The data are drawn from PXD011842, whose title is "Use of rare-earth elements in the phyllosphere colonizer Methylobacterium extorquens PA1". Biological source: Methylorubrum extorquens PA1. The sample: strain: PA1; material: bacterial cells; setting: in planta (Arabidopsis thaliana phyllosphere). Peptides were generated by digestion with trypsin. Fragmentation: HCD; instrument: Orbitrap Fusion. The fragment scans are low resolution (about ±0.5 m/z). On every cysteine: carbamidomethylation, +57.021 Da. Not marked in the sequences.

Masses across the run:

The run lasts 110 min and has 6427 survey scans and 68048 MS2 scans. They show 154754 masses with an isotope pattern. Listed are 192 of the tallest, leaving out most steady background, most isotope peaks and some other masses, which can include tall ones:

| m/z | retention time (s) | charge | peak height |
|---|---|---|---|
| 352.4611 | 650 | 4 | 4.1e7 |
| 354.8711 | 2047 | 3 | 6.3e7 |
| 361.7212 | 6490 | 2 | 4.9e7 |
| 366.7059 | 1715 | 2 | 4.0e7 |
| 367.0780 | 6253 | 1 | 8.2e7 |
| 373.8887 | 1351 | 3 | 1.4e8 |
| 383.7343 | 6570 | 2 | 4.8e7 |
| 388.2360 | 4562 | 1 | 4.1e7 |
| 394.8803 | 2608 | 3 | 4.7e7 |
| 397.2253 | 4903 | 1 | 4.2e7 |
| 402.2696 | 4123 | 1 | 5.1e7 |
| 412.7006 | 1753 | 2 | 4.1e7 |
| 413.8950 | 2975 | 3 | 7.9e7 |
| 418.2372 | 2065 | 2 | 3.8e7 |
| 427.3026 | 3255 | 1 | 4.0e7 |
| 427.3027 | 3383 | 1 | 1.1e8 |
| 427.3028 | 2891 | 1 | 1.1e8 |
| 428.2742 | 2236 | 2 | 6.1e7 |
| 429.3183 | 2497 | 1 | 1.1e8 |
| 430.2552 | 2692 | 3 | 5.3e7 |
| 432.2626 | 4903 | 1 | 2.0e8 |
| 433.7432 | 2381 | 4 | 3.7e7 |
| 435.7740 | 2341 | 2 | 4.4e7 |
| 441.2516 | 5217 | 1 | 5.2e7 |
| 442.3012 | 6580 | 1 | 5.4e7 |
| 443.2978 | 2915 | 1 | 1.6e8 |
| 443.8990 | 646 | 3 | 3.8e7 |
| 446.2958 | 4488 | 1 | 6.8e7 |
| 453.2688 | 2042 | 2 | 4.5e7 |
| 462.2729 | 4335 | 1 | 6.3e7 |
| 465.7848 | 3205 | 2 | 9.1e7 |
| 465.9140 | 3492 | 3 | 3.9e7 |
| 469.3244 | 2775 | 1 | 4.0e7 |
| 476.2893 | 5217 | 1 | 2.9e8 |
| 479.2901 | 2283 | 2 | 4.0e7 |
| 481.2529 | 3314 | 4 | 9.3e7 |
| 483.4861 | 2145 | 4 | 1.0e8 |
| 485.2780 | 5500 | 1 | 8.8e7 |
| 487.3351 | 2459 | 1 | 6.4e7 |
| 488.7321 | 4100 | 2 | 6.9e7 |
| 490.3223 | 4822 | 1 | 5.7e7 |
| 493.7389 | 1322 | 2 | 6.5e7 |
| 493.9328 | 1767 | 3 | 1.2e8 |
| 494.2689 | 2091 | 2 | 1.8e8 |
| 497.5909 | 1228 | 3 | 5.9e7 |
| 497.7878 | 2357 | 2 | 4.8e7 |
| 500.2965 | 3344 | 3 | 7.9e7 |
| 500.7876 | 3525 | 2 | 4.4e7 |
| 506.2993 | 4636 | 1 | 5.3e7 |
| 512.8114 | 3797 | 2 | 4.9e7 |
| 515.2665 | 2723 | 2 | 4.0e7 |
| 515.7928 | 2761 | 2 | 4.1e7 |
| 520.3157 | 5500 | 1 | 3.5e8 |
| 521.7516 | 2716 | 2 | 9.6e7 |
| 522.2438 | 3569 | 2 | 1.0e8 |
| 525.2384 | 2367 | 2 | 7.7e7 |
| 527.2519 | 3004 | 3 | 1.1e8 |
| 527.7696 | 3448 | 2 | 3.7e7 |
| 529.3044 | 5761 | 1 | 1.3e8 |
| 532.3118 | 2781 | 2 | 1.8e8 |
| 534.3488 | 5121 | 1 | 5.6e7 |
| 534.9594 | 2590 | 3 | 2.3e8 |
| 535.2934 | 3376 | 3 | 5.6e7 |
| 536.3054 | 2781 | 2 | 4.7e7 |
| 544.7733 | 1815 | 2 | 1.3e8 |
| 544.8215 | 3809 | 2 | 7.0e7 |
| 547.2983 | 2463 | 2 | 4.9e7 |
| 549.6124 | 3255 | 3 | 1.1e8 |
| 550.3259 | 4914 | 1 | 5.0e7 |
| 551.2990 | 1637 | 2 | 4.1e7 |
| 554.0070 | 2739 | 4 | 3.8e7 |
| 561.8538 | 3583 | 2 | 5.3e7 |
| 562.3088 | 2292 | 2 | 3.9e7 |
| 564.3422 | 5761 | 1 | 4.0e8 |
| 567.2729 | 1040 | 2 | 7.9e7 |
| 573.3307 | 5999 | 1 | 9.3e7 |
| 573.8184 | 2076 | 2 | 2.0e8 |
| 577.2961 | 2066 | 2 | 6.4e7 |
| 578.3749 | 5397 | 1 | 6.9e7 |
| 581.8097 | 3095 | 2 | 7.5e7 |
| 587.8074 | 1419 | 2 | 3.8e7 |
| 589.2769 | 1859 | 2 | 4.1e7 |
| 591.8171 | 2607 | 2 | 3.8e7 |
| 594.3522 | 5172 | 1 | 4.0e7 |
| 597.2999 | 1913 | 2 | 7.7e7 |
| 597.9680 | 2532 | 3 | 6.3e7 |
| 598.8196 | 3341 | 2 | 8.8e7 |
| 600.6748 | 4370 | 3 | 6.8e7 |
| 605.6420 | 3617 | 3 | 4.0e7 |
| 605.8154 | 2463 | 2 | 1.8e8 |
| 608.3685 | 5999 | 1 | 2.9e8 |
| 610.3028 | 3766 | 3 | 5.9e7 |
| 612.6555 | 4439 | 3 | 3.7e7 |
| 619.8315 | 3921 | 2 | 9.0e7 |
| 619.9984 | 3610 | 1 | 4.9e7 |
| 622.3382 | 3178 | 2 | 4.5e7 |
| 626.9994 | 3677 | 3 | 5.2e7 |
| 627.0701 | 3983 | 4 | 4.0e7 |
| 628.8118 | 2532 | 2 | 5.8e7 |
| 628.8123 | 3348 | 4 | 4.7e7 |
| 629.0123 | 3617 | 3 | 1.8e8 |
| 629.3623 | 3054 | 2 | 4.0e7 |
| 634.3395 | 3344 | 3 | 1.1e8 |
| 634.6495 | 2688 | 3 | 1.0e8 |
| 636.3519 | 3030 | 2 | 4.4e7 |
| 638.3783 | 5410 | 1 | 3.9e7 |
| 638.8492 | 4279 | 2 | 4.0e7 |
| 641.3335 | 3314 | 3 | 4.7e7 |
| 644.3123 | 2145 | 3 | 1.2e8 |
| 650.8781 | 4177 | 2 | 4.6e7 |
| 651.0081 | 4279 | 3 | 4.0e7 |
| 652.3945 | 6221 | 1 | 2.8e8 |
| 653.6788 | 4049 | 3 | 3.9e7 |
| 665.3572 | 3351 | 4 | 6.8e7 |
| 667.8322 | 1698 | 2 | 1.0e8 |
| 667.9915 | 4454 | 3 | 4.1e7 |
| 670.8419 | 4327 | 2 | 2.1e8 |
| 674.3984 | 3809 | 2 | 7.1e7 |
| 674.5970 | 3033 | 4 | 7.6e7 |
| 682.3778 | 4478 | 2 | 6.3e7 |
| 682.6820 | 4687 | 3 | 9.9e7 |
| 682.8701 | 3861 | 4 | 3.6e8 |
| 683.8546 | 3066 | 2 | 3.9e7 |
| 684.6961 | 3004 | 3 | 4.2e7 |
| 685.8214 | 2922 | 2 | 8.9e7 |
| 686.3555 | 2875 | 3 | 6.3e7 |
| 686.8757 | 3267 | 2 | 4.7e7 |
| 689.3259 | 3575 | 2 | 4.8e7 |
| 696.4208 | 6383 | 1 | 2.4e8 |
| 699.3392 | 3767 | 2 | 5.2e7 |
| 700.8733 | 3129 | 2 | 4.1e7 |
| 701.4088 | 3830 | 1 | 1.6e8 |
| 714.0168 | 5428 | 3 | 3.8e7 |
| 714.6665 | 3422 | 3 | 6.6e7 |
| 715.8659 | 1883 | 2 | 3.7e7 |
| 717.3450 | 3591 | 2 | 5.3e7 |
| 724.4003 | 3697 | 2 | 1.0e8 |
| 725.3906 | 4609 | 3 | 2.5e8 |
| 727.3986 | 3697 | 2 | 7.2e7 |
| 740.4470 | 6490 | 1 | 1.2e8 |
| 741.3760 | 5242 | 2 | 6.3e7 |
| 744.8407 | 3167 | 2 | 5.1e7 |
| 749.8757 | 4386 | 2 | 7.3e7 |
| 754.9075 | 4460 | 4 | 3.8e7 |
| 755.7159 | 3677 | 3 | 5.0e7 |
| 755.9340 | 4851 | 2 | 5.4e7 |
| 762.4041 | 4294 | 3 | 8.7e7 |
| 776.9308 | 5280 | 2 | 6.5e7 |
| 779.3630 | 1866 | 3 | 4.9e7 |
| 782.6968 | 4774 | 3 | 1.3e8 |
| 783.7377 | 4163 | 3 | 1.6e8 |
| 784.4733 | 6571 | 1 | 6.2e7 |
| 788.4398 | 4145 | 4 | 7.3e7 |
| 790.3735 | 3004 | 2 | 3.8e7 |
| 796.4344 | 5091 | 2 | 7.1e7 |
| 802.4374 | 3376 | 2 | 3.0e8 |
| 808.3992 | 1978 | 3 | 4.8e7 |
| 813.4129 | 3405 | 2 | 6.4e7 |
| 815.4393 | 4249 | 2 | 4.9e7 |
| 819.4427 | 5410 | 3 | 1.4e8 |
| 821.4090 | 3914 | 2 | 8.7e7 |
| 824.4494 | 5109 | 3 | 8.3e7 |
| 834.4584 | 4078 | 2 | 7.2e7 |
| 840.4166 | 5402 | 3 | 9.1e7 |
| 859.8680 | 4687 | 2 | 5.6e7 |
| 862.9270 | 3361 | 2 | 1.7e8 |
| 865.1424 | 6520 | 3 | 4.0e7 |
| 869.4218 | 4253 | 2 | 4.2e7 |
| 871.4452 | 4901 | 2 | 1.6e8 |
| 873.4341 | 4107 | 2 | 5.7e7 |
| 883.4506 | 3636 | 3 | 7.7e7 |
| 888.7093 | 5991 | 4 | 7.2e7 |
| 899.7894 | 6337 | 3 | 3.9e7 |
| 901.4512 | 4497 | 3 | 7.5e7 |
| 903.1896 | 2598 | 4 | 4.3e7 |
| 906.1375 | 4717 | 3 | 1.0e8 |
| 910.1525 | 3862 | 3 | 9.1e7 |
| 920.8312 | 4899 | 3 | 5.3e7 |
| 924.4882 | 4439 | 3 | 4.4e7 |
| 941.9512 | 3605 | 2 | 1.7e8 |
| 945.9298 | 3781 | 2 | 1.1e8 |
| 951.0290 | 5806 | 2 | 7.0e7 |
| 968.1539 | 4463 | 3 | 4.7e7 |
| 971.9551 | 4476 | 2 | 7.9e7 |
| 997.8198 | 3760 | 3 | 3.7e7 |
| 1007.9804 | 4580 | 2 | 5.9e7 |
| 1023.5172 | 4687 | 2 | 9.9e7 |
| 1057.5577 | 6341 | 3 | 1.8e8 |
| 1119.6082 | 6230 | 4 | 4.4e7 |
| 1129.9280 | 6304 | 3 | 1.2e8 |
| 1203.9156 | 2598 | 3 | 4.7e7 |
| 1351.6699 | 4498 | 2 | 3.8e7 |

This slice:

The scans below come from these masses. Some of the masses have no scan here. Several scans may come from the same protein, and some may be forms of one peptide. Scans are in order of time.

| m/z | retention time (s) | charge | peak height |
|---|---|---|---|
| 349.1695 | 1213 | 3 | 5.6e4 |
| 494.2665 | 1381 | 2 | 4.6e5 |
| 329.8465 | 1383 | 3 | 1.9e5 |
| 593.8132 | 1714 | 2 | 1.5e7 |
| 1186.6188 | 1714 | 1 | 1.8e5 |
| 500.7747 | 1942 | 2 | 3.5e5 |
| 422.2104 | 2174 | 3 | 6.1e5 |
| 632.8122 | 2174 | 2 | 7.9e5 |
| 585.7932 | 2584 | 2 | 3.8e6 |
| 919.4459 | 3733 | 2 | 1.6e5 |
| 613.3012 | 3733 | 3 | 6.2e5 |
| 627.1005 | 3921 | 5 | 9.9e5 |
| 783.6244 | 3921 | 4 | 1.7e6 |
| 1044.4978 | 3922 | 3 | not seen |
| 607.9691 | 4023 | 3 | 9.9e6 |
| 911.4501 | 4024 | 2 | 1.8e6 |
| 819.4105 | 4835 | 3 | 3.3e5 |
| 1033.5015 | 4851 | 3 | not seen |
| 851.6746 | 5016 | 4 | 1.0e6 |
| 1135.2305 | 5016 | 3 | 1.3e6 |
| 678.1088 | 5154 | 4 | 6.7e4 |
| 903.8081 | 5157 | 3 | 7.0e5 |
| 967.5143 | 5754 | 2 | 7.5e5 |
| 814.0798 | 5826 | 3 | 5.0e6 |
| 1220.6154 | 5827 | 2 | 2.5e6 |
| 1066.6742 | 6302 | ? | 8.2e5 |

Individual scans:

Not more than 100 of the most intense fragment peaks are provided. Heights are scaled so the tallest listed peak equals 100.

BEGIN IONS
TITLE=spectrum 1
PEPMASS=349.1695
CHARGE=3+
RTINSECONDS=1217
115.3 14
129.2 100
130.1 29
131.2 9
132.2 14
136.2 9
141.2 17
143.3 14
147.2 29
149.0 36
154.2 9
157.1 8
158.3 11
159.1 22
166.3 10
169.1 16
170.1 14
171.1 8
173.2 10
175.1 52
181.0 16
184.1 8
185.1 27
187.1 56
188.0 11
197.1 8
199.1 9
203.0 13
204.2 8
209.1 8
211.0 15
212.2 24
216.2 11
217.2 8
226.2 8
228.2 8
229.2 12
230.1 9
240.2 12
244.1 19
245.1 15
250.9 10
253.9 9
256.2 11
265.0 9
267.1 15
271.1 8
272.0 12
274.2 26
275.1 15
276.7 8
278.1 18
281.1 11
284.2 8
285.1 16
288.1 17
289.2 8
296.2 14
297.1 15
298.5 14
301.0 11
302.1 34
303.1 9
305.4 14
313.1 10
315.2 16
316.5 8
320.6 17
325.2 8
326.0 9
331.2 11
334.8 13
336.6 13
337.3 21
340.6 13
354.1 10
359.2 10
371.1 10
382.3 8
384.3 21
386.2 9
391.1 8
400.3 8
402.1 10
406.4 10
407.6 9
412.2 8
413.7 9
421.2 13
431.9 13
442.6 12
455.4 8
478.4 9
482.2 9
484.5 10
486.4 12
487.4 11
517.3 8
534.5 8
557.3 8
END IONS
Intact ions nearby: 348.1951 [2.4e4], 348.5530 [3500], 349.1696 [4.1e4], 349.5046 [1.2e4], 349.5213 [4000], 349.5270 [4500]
Match: QQDDIAEAR
Chance of being right: 85%
Source protein: Type II toxin-antitoxin system RelE/ParE family toxin (KEC54_23770, A0AAX3WDD7, Methylorubrum extorquens)
Fragment matches: 129.2 = b2^2, 157.1 = y1-H2O, 175.1 = y1

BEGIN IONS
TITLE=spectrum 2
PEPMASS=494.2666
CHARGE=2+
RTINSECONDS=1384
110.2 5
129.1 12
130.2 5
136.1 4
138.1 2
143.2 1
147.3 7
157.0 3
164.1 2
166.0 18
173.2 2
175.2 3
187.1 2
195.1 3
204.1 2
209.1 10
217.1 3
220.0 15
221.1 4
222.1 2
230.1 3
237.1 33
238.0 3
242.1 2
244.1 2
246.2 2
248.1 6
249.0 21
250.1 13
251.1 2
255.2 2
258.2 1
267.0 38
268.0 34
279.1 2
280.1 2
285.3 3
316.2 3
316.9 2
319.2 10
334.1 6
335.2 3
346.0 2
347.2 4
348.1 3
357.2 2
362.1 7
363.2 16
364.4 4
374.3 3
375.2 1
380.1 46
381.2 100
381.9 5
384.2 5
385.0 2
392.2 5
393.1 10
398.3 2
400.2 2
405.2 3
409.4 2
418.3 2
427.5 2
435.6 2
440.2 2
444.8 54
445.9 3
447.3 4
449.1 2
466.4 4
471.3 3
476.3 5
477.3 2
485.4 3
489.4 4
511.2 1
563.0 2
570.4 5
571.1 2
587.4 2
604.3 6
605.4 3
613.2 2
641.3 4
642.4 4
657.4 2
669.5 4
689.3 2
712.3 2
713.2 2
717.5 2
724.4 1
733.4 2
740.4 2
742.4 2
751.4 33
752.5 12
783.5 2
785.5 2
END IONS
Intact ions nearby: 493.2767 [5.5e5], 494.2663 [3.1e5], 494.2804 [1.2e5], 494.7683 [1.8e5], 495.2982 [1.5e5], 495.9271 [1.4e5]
Match: VHFDAVATK
Chance of being right: 99%
Source protein: MaoC family dehydratase (KEC54_21300, A0AAX3WCD1, Methylorubrum extorquens)
Fragment matches: 129.1 = y1-H2O, 209.1 = a2, 237.1 = b2, 248.1 = y2, 319.2 = y3, 384.2 = b3, 418.3 = y4, 444.8 = y8^2, 489.4 = y5, 604.3 = y6, 605.4 = y6 iso1, 669.5 = b6, 733.4 = y7-H2O, 740.4 = b7, 751.4 = y7, 752.5 = y7 iso1

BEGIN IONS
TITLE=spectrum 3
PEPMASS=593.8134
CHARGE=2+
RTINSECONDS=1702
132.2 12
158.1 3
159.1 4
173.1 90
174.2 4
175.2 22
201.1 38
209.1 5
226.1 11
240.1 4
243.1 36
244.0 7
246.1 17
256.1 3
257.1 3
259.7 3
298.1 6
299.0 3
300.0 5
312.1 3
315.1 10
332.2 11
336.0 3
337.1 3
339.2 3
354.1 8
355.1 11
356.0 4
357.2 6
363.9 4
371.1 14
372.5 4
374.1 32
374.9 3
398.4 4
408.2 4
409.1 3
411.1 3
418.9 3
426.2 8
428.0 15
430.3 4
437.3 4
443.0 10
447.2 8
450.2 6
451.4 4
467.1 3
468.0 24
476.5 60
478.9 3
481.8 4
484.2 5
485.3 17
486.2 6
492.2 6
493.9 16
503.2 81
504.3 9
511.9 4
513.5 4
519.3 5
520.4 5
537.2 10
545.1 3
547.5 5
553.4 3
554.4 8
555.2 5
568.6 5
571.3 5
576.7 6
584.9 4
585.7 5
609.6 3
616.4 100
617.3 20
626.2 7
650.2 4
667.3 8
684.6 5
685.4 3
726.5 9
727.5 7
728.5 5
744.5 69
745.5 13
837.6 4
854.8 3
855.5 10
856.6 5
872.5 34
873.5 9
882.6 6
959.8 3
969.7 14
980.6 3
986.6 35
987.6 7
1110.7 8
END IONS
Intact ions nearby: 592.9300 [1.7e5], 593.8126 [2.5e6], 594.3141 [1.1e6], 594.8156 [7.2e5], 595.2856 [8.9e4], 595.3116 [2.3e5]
Match: SLNQQLEQAR
Chance of being right: 99%
Source protein: DUF2076 domain-containing protein (KEC54_16100, A0AAX3WA10, Methylorubrum extorquens)
Fragment matches: 158.1 = y1-NH3, 173.1 = a2, 175.2 = y1, 201.1 = b2, 246.1 = y2, 298.1 = b3-NH3, 315.1 = b3, 357.2 = y3-NH3, 374.1 = y3, 374.9 = y3 iso1, 426.2 = b4-NH3, 428.0 = y7-H2O^2, 443.0 = b4, 493.9 = y8^2, 503.2 = y4, 504.3 = y4 iso1, 554.4 = b5-NH3, 571.3 = b5, 616.4 = y5, 617.3 = y5 iso1, 667.3 = b6-NH3, 726.5 = y6-H2O, 744.5 = y6, 745.5 = y6 iso1, 855.5 = y7-NH3, 856.6 = y7-NH3 iso1, 872.5 = y7, 873.5 = y7 iso1, 969.7 = y8-NH3, 986.6 = y8, 987.6 = y8 iso1

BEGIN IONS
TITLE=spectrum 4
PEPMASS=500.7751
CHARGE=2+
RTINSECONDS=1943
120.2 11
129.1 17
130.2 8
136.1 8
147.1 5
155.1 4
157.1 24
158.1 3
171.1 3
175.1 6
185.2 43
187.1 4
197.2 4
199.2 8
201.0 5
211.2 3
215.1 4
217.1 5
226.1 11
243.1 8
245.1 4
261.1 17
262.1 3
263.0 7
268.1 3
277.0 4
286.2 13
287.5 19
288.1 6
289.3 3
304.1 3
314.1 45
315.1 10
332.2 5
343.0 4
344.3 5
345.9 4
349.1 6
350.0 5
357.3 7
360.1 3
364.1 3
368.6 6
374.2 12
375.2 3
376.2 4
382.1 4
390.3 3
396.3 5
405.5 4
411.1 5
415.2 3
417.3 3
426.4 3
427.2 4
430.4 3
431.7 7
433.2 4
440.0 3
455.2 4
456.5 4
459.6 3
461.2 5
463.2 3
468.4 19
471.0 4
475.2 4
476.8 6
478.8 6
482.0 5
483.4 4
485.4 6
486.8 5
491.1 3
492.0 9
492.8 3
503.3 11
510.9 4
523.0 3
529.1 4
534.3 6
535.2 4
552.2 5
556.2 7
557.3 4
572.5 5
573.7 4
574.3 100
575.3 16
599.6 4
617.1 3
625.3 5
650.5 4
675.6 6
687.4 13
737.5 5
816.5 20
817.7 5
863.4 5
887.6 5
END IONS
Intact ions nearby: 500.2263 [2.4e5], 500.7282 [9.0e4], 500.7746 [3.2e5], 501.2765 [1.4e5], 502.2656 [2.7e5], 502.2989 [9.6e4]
Match: LAELPTSGGR
Chance of being right: 99%
Source protein: Patatin (BK022_11215, A0A1S1P9G9, Methylorubrum extorquens)
Fragment matches: 157.1 = a2 or y1-H2O, 175.1 = y1, 185.2 = b2, 215.1 = y2-NH3, 286.2 = a3, 314.1 = b3, 376.2 = y4, 427.2 = b4, 492.0 = precursor-H2O^2, 574.3 = y6, 575.3 = y6 iso1, 625.3 = b6, 687.4 = y7, 816.5 = y8, 817.7 = y8 iso1

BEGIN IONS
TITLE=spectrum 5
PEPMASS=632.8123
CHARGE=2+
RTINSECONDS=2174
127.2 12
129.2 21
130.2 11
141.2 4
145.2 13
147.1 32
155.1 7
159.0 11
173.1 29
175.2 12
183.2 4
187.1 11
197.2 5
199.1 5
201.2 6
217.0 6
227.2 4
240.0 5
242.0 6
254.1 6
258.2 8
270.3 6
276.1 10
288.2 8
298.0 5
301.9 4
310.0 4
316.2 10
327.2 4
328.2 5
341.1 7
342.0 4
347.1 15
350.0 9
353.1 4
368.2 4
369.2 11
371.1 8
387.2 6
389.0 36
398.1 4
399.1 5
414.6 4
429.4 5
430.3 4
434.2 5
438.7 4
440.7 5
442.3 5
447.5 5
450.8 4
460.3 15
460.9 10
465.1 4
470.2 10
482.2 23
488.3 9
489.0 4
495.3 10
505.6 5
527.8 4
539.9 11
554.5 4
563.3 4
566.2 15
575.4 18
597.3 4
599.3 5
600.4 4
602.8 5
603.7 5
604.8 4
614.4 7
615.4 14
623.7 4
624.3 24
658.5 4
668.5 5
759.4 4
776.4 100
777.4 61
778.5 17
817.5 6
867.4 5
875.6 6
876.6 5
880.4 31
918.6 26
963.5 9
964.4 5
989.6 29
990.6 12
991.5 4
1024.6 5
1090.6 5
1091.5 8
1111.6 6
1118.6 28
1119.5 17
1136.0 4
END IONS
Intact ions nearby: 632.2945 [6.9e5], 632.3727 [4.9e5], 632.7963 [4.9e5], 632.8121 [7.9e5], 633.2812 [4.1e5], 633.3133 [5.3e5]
Match: DADAERFIAEK
Chance of being right: 95%
Source protein: DUF2076 domain-containing protein (KEC54_16100, A0AAX3WA10, Methylorubrum extorquens)
Fragment matches: 129.2 = y1-H2O, 147.1 = y1, 159.0 = a2, 187.1 = b2, 258.2 = y2-H2O, 276.1 = y2, 347.1 = y3, 442.3 = y4-H2O, 460.3 = y4, 482.2 = y8^2, 495.3 = b9^2, 539.9 = y9^2, 575.4 = y10^2, 658.5 = b6, 875.6 = y7-NH3, 918.6 = b8, 963.5 = y8, 964.4 = y8 iso1, 989.6 = b9, 990.6 = b9 iso1, 1118.6 = b10, 1119.5 = b10 iso1

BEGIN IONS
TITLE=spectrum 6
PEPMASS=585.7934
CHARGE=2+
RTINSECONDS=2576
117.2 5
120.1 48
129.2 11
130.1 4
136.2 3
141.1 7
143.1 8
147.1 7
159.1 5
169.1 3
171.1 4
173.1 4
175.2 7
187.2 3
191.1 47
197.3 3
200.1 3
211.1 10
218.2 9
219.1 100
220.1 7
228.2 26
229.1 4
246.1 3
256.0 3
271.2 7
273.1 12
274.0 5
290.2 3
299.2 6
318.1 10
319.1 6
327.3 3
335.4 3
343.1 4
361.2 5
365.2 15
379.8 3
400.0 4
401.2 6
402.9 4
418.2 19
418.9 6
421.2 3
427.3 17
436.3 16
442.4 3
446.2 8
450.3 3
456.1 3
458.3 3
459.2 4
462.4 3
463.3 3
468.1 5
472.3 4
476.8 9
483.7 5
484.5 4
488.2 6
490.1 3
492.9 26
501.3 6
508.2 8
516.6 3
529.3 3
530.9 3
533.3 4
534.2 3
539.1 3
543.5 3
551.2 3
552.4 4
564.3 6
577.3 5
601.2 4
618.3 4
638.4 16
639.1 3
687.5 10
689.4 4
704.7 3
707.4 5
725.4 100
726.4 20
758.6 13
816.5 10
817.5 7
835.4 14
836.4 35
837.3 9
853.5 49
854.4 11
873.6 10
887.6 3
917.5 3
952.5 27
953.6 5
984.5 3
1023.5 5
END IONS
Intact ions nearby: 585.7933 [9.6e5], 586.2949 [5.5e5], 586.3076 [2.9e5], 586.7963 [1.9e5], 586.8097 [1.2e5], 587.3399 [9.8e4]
Match: FAVQSSDAFAK
Chance of being right: 99%
Source protein: MaoC family dehydratase (KEC54_21300, A0AAX3WCD1, Methylorubrum extorquens)
Fragment matches: 129.2 = y1-H2O, 147.1 = y1, 191.1 = a2, 200.1 = y2-H2O, 218.2 = y2, 219.1 = b2, 290.2 = a3, 318.1 = b3, 365.2 = y3, 427.3 = y8^2, 436.3 = y4, 446.2 = b4, 476.8 = y9^2, 551.2 = y5, 638.4 = y6, 725.4 = y7, 726.4 = y7 iso1, 835.4 = y8-H2O, 836.4 = y8-NH3, 837.3 = y8-NH3 iso1, 853.5 = y8, 854.4 = y8 iso1, 952.5 = y9, 1023.5 = y10

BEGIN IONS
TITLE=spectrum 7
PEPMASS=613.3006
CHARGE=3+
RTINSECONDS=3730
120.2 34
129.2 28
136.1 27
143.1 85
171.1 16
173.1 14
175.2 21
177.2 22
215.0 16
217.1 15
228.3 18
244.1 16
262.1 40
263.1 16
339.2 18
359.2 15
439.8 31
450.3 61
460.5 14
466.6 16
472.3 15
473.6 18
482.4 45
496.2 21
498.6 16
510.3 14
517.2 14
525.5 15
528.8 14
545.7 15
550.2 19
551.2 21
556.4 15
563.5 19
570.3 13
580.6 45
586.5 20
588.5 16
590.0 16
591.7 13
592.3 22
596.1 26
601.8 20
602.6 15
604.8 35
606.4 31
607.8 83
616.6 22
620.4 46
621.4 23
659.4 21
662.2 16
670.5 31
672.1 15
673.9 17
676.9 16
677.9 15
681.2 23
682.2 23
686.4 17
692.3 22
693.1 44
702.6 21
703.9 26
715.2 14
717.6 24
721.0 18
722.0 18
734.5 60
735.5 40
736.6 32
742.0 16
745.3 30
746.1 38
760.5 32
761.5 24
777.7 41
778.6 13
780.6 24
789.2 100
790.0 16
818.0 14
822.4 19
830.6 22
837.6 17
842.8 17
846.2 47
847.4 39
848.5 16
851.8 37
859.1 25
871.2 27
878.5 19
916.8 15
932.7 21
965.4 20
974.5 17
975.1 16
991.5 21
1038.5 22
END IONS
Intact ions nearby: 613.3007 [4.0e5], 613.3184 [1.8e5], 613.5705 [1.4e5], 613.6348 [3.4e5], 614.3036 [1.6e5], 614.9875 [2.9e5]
Match: M(+15.99)NSEERDIINGIFQR
Chance of being right: 99%
Source protein: DUF2076 domain-containing protein (KEC54_16100, A0AAX3WA10, Methylorubrum extorquens)
Fragment matches: 120.2 = F immonium, 175.2 = y1, 244.1 = b2-H2O, 262.1 = b2, 439.8 = b7^2, 450.3 = y3, 496.2 = b8^2, 563.5 = y4, 616.6 = y10^2, 620.4 = y5, 621.4 = y5 iso1, 681.2 = y11^2, 734.5 = y6, 745.3 = b6-H2O or y12^2, 789.2 = y13^2, 846.2 = y14^2, 847.4 = y7, 848.5 = y7 iso1, 878.5 = b7, 991.5 = b8

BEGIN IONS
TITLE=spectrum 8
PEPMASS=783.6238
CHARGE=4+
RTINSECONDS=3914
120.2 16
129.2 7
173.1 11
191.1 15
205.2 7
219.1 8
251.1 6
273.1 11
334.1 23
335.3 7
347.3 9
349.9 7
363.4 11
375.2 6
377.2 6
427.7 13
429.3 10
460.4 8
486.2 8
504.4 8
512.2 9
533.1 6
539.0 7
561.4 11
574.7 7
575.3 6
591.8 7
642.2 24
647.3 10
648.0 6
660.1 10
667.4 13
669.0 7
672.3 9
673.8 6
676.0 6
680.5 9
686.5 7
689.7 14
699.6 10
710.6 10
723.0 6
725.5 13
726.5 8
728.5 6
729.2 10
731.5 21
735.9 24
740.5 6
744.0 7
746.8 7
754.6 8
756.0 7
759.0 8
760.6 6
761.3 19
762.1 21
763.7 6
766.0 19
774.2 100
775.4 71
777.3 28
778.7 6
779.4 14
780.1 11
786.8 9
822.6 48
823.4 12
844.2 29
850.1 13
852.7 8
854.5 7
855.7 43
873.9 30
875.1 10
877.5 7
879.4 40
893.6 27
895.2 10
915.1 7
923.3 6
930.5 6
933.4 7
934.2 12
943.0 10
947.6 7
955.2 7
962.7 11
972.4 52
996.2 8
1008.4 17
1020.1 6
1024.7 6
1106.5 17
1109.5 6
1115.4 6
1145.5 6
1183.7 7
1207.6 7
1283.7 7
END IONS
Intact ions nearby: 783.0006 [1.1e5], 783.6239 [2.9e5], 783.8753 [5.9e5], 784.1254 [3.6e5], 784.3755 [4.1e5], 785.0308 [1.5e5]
Match: FADYAVGEKIDHVDGMTVEEAEHQIATR
Chance of being right: 99%
Source protein: MaoC family dehydratase (KEC54_21300, A0AAX3WCD1, Methylorubrum extorquens)
Fragment matches: 120.2 = F immonium, 191.1 = a2, 219.1 = b2, 334.1 = b3, 347.3 = y3, 363.4 = y6^2, 460.4 = y4, 667.4 = b6, 725.5 = y6, 779.4 = precursor-H2O^4, 786.8 = y14^2, 822.6 = y22^3, 844.2 = y15^2, 854.5 = y7, 855.7 = y23^3, 879.4 = y24^3, 893.6 = y16^2, 1183.7 = y10

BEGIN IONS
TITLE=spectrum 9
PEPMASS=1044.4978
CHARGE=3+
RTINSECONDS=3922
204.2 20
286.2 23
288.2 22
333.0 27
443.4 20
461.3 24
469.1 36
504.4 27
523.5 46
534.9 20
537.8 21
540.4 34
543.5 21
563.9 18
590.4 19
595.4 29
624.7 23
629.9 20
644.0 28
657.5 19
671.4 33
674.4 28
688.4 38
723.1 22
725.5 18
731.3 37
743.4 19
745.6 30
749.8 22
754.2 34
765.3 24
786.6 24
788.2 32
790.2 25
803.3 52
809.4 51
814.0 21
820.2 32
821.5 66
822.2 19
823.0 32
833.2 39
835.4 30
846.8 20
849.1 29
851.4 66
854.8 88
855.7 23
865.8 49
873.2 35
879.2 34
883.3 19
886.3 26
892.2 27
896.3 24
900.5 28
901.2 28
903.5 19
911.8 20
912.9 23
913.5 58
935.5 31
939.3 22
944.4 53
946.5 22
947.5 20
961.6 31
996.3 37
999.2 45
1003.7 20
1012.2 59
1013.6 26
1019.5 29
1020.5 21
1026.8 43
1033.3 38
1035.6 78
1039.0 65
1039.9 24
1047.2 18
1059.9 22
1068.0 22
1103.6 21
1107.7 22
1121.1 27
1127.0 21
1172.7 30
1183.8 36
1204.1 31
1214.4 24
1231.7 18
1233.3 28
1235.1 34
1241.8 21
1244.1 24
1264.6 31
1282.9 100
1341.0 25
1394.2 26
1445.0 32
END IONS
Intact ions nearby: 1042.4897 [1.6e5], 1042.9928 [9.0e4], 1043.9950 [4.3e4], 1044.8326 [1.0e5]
Same neutral mass as scan 8, at another charge and at about the same time. The peaks in common include scan 8's y6, y7, y10 and y14^2.
Match: FADYAVGEKIDHVDGMTVEEAEHQIATR
Chance of being right: 90%
Source protein: MaoC family dehydratase (KEC54_21300, A0AAX3WCD1, Methylorubrum extorquens)
Fragment matches: 443.4 = y4-NH3, 540.4 = b15^3 or a5, 725.5 = y6, 786.6 = y14^2, 803.3 = b22^3, 809.4 = b15^2, 849.1 = b23^3, 854.8 = y7, 855.7 = y7 iso1, 1039.0 = precursor-H2O^3, 1183.8 = y10, 1204.1 = b22^2, 1233.3 = y22^2, 1282.9 = y11 or y23^2

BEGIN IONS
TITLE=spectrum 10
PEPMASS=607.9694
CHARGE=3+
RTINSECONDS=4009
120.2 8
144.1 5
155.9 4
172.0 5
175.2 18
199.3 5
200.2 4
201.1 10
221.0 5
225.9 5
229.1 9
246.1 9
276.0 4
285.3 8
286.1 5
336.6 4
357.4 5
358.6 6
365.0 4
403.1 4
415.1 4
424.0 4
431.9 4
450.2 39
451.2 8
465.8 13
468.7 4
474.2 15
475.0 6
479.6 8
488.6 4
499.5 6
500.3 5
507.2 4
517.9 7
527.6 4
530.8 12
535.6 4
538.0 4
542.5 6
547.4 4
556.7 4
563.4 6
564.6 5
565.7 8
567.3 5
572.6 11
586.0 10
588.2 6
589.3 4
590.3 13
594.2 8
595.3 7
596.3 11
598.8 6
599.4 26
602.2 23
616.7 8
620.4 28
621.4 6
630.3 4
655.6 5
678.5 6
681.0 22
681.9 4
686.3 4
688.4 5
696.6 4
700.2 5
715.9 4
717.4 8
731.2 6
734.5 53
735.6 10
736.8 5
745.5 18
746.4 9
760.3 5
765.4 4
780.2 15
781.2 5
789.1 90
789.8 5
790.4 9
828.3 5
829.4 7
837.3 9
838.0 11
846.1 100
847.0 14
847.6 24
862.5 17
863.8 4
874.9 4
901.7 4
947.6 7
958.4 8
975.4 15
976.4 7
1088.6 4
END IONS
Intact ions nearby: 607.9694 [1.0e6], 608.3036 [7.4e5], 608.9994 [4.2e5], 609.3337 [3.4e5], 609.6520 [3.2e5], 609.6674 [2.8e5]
Compared with scan 7, this peptide measures about 15.99 Da lighter. Recurring here: that scan's y4, y5, y6, y7, y10^2, y11^2, y13^2 and y14^2. Shifted by that mass: scan 7's b2 to 246.1, b7 to 862.5, b8 to 975.4.
Match: MNSEERDIINGIFQR
Chance of being right: 99%
Source protein: DUF2076 domain-containing protein (KEC54_16100, A0AAX3WA10, Methylorubrum extorquens)
Fragment matches: 120.2 = F immonium, 175.2 = y1, 229.1 = b2-NH3, 246.1 = b2, 285.3 = y2-H2O, 450.2 = y3, 451.2 = y3 iso1, 563.4 = y4, 616.7 = y10^2, 620.4 = y5, 621.4 = y5 iso1, 630.3 = b11^2, 681.0 = y11^2, 717.4 = y6-NH3, 734.5 = y6, 735.6 = y6 iso1, 745.5 = y12^2, 789.1 = y13^2, 846.1 = y14^2, 847.6 = y7, 862.5 = b7, 975.4 = b8, 976.4 = b8 iso1, 1088.6 = b9

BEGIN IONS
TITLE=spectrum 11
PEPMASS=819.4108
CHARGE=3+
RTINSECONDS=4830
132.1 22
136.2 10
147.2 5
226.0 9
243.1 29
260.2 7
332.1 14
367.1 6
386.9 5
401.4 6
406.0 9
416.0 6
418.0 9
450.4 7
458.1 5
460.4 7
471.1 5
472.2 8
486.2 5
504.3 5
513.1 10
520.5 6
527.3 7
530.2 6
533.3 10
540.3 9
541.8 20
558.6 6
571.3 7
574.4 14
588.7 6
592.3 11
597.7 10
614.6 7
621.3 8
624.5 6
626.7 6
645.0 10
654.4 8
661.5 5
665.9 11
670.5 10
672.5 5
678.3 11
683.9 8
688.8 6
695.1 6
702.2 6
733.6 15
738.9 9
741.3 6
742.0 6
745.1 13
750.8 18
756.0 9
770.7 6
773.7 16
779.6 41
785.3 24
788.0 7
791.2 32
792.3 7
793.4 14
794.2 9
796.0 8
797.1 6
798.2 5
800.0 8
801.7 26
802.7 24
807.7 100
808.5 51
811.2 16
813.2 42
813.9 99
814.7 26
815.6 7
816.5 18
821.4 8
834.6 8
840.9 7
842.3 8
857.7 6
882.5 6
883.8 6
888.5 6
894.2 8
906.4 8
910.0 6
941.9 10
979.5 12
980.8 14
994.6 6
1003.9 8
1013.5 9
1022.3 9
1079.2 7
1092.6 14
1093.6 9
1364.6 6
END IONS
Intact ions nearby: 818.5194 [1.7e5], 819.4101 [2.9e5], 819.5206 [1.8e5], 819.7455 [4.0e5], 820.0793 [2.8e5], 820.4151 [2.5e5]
Match: NQPYAPYAM(+15.99)AQLIYVQEEAIK
Chance of being right: 90%
Source protein: DUF2076 domain-containing protein (KEC54_16100, A0AAX3WA10, Methylorubrum extorquens)
Fragment matches: 136.2 = Y immonium, 147.2 = y1, 243.1 = b2, 260.2 = y2, 460.4 = y4, 486.2 = b4-NH3, 571.3 = y5-H2O, 574.4 = b5, 816.5 = y7, 888.5 = b8-NH3, 941.9 = y16^2, 979.5 = y8, 1092.6 = y9, 1093.6 = y9 iso1, 1364.6 = b12

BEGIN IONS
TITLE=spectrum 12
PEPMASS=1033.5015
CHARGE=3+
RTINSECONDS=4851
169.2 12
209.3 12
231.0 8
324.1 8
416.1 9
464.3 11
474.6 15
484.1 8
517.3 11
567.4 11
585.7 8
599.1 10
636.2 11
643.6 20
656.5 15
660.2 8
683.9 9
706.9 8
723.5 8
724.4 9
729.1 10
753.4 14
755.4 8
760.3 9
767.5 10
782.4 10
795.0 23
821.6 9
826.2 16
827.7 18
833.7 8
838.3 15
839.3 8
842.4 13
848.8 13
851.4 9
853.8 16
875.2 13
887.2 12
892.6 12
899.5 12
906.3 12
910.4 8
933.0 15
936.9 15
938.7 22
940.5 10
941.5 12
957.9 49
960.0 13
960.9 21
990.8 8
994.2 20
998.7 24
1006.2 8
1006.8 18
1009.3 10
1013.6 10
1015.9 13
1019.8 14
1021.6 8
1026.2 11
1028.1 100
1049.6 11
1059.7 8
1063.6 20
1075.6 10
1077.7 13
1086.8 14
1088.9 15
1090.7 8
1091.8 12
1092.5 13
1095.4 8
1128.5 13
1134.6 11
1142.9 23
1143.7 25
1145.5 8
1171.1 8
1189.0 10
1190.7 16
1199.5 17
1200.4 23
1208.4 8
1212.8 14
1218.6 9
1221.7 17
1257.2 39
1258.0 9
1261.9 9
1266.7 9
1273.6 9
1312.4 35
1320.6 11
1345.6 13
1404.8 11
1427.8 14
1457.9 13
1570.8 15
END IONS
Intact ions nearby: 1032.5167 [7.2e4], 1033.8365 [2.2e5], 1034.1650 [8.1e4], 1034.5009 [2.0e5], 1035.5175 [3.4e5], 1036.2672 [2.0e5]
Match: EIQEFLDGSGRSPFASWFDDLDPQAAAK picked at isotope +1
Chance of being right: 40%
Source protein: Type II toxin-antitoxin system RelE/ParE family toxin (KEC54_23770, A0AAX3WDD7, Methylorubrum extorquens), if the peptide is right
Fragment matches: 324.1 = b5^2, 567.4 = y6-H2O, 660.2 = b12^2, 760.3 = b6, 782.4 = b14^2, 910.4 = y9-H2O, 1028.1 = b18^2, 1142.9 = b20^2, 1190.7 = y11 or b21-H2O^2, 1199.5 = b21^2, 1257.2 = b22^2

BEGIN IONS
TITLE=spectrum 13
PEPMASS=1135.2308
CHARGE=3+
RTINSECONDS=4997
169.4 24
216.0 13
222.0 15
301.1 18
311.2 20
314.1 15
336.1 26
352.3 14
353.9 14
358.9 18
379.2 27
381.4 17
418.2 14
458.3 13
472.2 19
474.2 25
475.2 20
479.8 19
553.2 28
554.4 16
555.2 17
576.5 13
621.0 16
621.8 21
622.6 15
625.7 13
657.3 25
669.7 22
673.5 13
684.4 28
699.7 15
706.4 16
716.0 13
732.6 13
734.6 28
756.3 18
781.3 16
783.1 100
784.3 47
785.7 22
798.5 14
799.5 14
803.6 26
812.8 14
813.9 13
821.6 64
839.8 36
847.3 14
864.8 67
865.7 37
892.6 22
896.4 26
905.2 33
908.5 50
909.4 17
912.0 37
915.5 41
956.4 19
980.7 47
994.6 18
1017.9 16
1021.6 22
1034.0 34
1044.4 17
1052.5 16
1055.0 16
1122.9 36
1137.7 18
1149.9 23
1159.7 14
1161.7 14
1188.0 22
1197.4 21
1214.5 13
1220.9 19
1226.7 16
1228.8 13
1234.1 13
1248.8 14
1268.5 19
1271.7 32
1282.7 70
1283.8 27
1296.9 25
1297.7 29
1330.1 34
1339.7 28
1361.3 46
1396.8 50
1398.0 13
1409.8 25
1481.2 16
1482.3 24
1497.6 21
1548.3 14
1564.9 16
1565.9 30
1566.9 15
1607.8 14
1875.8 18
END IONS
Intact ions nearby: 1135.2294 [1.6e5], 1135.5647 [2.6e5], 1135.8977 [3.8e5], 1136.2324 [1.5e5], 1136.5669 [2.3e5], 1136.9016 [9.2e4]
Match: SLNQQLEQAREQAQSQPAGGGGFLSSIFGGGQR
Chance of being right: 90%
Source protein: DUF2076 domain-containing protein (KEC54_16100, A0AAX3WA10, Methylorubrum extorquens)
Fragment matches: 311.2 = y6^2, 474.2 = y5, 684.4 = b6, 734.6 = y16^2, 783.1 = y17^2, 821.6 = y8, 864.8 = y26^3, 908.5 = y9, 909.4 = y9 iso1, 994.6 = b9-H2O, 1021.6 = y10, 1248.8 = b24^2, 1282.7 = y13, 1283.8 = y13 iso1, 1297.7 = b11, 1339.7 = y14, 1396.8 = y15, 1481.2 = y29^2, 1564.9 = y17, 1607.8 = b14-NH3

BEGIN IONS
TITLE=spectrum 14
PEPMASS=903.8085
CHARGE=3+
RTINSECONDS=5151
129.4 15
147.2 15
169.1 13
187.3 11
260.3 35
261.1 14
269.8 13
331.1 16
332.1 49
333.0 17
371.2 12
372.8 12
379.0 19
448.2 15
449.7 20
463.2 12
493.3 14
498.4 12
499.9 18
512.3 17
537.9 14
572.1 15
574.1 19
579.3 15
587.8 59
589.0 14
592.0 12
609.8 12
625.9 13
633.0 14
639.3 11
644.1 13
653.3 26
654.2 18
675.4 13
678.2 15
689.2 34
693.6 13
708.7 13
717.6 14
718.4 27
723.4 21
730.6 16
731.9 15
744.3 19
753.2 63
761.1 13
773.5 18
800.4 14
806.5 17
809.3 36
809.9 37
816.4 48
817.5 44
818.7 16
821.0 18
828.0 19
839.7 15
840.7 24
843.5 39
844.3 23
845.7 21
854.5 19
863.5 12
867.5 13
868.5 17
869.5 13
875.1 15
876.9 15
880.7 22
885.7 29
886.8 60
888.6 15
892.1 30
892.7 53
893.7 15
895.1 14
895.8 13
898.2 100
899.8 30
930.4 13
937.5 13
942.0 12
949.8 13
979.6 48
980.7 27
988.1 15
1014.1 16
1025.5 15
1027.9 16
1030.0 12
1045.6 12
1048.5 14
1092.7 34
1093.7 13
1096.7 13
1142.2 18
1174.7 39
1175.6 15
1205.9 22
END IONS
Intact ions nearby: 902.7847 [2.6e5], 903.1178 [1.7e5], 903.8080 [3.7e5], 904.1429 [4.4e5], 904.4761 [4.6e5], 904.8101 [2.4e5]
Against scan 11, this peptide measures about 253.19 Da heavier. Recurring here: scan 11's y1, y2, y7, y8 and y9.
Match: LRNQPYAPYAMAQLIYVQEEAIK
Chance of being right: 99%
Source protein: DUF2076 domain-containing protein (KEC54_16100, A0AAX3WA10, Methylorubrum extorquens)
Fragment matches: 147.2 = y1, 260.3 = y2, 512.3 = b4, 587.8 = b10^2, 689.2 = b12^2, 753.2 = b13^2, 809.3 = b14^2, 816.4 = y7, 843.5 = b7, 844.3 = b7 iso1, 885.7 = y15^2, 898.2 = precursor-H2O^3, 979.6 = y8, 980.7 = y8 iso1, 1092.7 = y9, 1093.7 = y9 iso1, 1174.7 = b10, 1175.6 = b10 iso1

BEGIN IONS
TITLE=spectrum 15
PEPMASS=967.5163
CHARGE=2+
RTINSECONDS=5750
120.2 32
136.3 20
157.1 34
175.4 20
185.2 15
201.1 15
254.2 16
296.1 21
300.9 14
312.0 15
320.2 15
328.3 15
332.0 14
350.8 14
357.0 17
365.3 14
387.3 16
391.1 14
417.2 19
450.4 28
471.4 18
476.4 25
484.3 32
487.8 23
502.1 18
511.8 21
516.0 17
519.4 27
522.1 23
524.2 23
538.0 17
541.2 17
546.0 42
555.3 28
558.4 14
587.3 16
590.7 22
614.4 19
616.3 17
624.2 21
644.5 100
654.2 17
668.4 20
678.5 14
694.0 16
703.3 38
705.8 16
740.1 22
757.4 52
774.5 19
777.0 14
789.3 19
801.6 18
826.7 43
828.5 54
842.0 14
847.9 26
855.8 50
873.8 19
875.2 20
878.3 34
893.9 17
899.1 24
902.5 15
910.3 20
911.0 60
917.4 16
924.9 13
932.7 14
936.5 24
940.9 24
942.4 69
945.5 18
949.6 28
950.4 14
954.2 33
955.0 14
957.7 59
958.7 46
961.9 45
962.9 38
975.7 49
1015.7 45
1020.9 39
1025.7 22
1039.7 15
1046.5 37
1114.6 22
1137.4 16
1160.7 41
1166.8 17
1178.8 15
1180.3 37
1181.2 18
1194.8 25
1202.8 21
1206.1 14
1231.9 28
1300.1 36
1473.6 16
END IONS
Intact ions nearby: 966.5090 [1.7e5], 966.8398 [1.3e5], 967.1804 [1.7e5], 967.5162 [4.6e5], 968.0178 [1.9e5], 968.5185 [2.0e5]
Match: ALSFNGLANAFAIGGINAGR
Chance of being right: 99%
Source protein: MaoC family dehydratase (KEC54_21300, A0AAX3WCD1, Methylorubrum extorquens)
Fragment matches: 120.2 = F immonium, 157.1 = a2 or y1-H2O, 175.4 = y1, 185.2 = b2, 254.2 = b3-H2O, 417.2 = y4, 587.3 = y6, 644.5 = y7, 703.3 = b7, 757.4 = y8, 774.5 = b8, 828.5 = y9, 975.7 = y10, 1046.5 = y11, 1160.7 = y12

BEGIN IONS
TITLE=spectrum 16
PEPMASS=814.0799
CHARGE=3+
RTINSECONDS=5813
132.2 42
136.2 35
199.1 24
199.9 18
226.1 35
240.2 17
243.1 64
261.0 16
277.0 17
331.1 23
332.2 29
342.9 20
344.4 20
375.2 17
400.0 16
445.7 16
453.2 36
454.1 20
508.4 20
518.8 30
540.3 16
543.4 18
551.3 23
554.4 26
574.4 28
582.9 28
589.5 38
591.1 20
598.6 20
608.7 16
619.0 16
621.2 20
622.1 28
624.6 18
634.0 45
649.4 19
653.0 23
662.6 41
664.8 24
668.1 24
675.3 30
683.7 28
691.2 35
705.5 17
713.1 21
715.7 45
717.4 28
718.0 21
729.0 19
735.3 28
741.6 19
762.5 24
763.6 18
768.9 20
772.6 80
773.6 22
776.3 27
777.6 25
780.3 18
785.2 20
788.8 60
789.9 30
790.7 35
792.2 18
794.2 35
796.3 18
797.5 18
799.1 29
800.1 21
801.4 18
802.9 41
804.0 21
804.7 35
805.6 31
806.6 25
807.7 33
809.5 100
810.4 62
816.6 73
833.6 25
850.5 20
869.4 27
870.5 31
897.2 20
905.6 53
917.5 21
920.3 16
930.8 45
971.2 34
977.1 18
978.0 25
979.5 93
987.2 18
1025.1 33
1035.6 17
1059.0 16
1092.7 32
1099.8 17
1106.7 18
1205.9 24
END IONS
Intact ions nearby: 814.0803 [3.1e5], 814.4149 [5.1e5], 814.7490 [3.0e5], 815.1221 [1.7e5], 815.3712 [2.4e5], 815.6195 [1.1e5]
Relative to scan 11, this peptide measures about 15.99 Da lighter. The peaks in common include that scan's b2, b5, y7, y8 and y9.
Match: NQPYAPYAMAQLIYVQEEAIK
Chance of being right: 99%
Source protein: DUF2076 domain-containing protein (KEC54_16100, A0AAX3WA10, Methylorubrum extorquens)
Fragment matches: 136.2 = Y immonium, 243.1 = b2, 554.4 = b10^2, 574.4 = b5, 589.5 = y5, 717.4 = y6, 816.6 = y7, 905.6 = b8, 979.5 = y8, 1092.7 = y9, 1099.8 = y19^2, 1205.9 = y10

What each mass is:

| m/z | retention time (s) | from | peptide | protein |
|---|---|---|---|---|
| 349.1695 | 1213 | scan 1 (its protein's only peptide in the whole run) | QQDDIAEAR | Type II toxin-antitoxin system RelE/ParE family toxin (A0AAX3WDD7) (rests on one peptide) |
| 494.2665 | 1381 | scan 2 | VHFDAVATK | MaoC family dehydratase (A0AAX3WCD1) |
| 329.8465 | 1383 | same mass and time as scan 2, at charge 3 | VHFDAVATK | MaoC family dehydratase (A0AAX3WCD1) |
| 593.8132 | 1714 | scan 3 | SLNQQLEQAR | DUF2076 domain-containing protein (A0AAX3WA10) |
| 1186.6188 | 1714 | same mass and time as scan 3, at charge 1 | SLNQQLEQAR | DUF2076 domain-containing protein (A0AAX3WA10) |
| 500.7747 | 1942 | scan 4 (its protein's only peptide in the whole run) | LAELPTSGGR | Patatin (A0A1S1P9G9) (rests on one peptide) |
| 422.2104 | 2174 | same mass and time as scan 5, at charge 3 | DADAERFIAEK | DUF2076 domain-containing protein (A0AAX3WA10) |
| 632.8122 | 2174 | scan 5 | DADAERFIAEK | DUF2076 domain-containing protein (A0AAX3WA10) |
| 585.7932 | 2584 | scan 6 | FAVQSSDAFAK | MaoC family dehydratase (A0AAX3WCD1) |
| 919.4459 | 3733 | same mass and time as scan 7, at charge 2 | M(+15.99)NSEERDIINGIFQR | DUF2076 domain-containing protein (A0AAX3WA10) |
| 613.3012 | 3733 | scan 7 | M(+15.99)NSEERDIINGIFQR | DUF2076 domain-containing protein (A0AAX3WA10) |
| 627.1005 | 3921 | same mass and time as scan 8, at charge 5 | FADYAVGEKIDHVDGMTVEEAEHQIATR | MaoC family dehydratase (A0AAX3WCD1) |
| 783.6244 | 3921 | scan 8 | FADYAVGEKIDHVDGMTVEEAEHQIATR | MaoC family dehydratase (A0AAX3WCD1) |
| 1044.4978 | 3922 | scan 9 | FADYAVGEKIDHVDGMTVEEAEHQIATR | MaoC family dehydratase (A0AAX3WCD1) |
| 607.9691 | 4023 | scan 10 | MNSEERDIINGIFQR | DUF2076 domain-containing protein (A0AAX3WA10) |
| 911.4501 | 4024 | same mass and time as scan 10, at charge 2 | MNSEERDIINGIFQR | DUF2076 domain-containing protein (A0AAX3WA10) |
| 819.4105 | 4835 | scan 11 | NQPYAPYAM(+15.99)AQLIYVQEEAIK | DUF2076 domain-containing protein (A0AAX3WA10) |
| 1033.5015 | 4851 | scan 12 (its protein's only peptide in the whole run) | EIQEFLDGSGRSPFASWFDDLDPQAAAK picked at isotope +1 (only a guess) | Type II toxin-antitoxin system RelE/ParE family toxin (A0AAX3WDD7), if the peptide is right (rests on one peptide) |
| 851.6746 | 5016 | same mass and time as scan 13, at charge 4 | SLNQQLEQAREQAQSQPAGGGGFLSSIFGGGQR | DUF2076 domain-containing protein (A0AAX3WA10) |
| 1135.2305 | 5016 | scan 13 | SLNQQLEQAREQAQSQPAGGGGFLSSIFGGGQR | DUF2076 domain-containing protein (A0AAX3WA10) |
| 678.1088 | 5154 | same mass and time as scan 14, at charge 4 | LRNQPYAPYAMAQLIYVQEEAIK | DUF2076 domain-containing protein (A0AAX3WA10) |
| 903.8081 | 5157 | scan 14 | LRNQPYAPYAMAQLIYVQEEAIK | DUF2076 domain-containing protein (A0AAX3WA10) |
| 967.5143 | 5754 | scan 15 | ALSFNGLANAFAIGGINAGR | MaoC family dehydratase (A0AAX3WCD1) |
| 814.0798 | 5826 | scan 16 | NQPYAPYAMAQLIYVQEEAIK | DUF2076 domain-containing protein (A0AAX3WA10) |
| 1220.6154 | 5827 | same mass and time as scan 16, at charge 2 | NQPYAPYAMAQLIYVQEEAIK | DUF2076 domain-containing protein (A0AAX3WA10) |
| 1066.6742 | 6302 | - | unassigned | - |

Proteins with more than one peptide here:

- Scans 2, 6, 8, 9 and 15: 4 peptides of MaoC family dehydratase (KEC54_21300, A0AAX3WCD1, Methylorubrum extorquens). These scans cover residues 42-52, 195-222, 230-238 and 258-277 of its 348 residues.
- Scans 3, 5, 7, 10, 11, 13, 14 and 16: 6 peptides of DUF2076 domain-containing protein (KEC54_16100, A0AAX3WA10, Methylorubrum extorquens). These scans cover residues 1-15 and 25-91 of its 243 residues.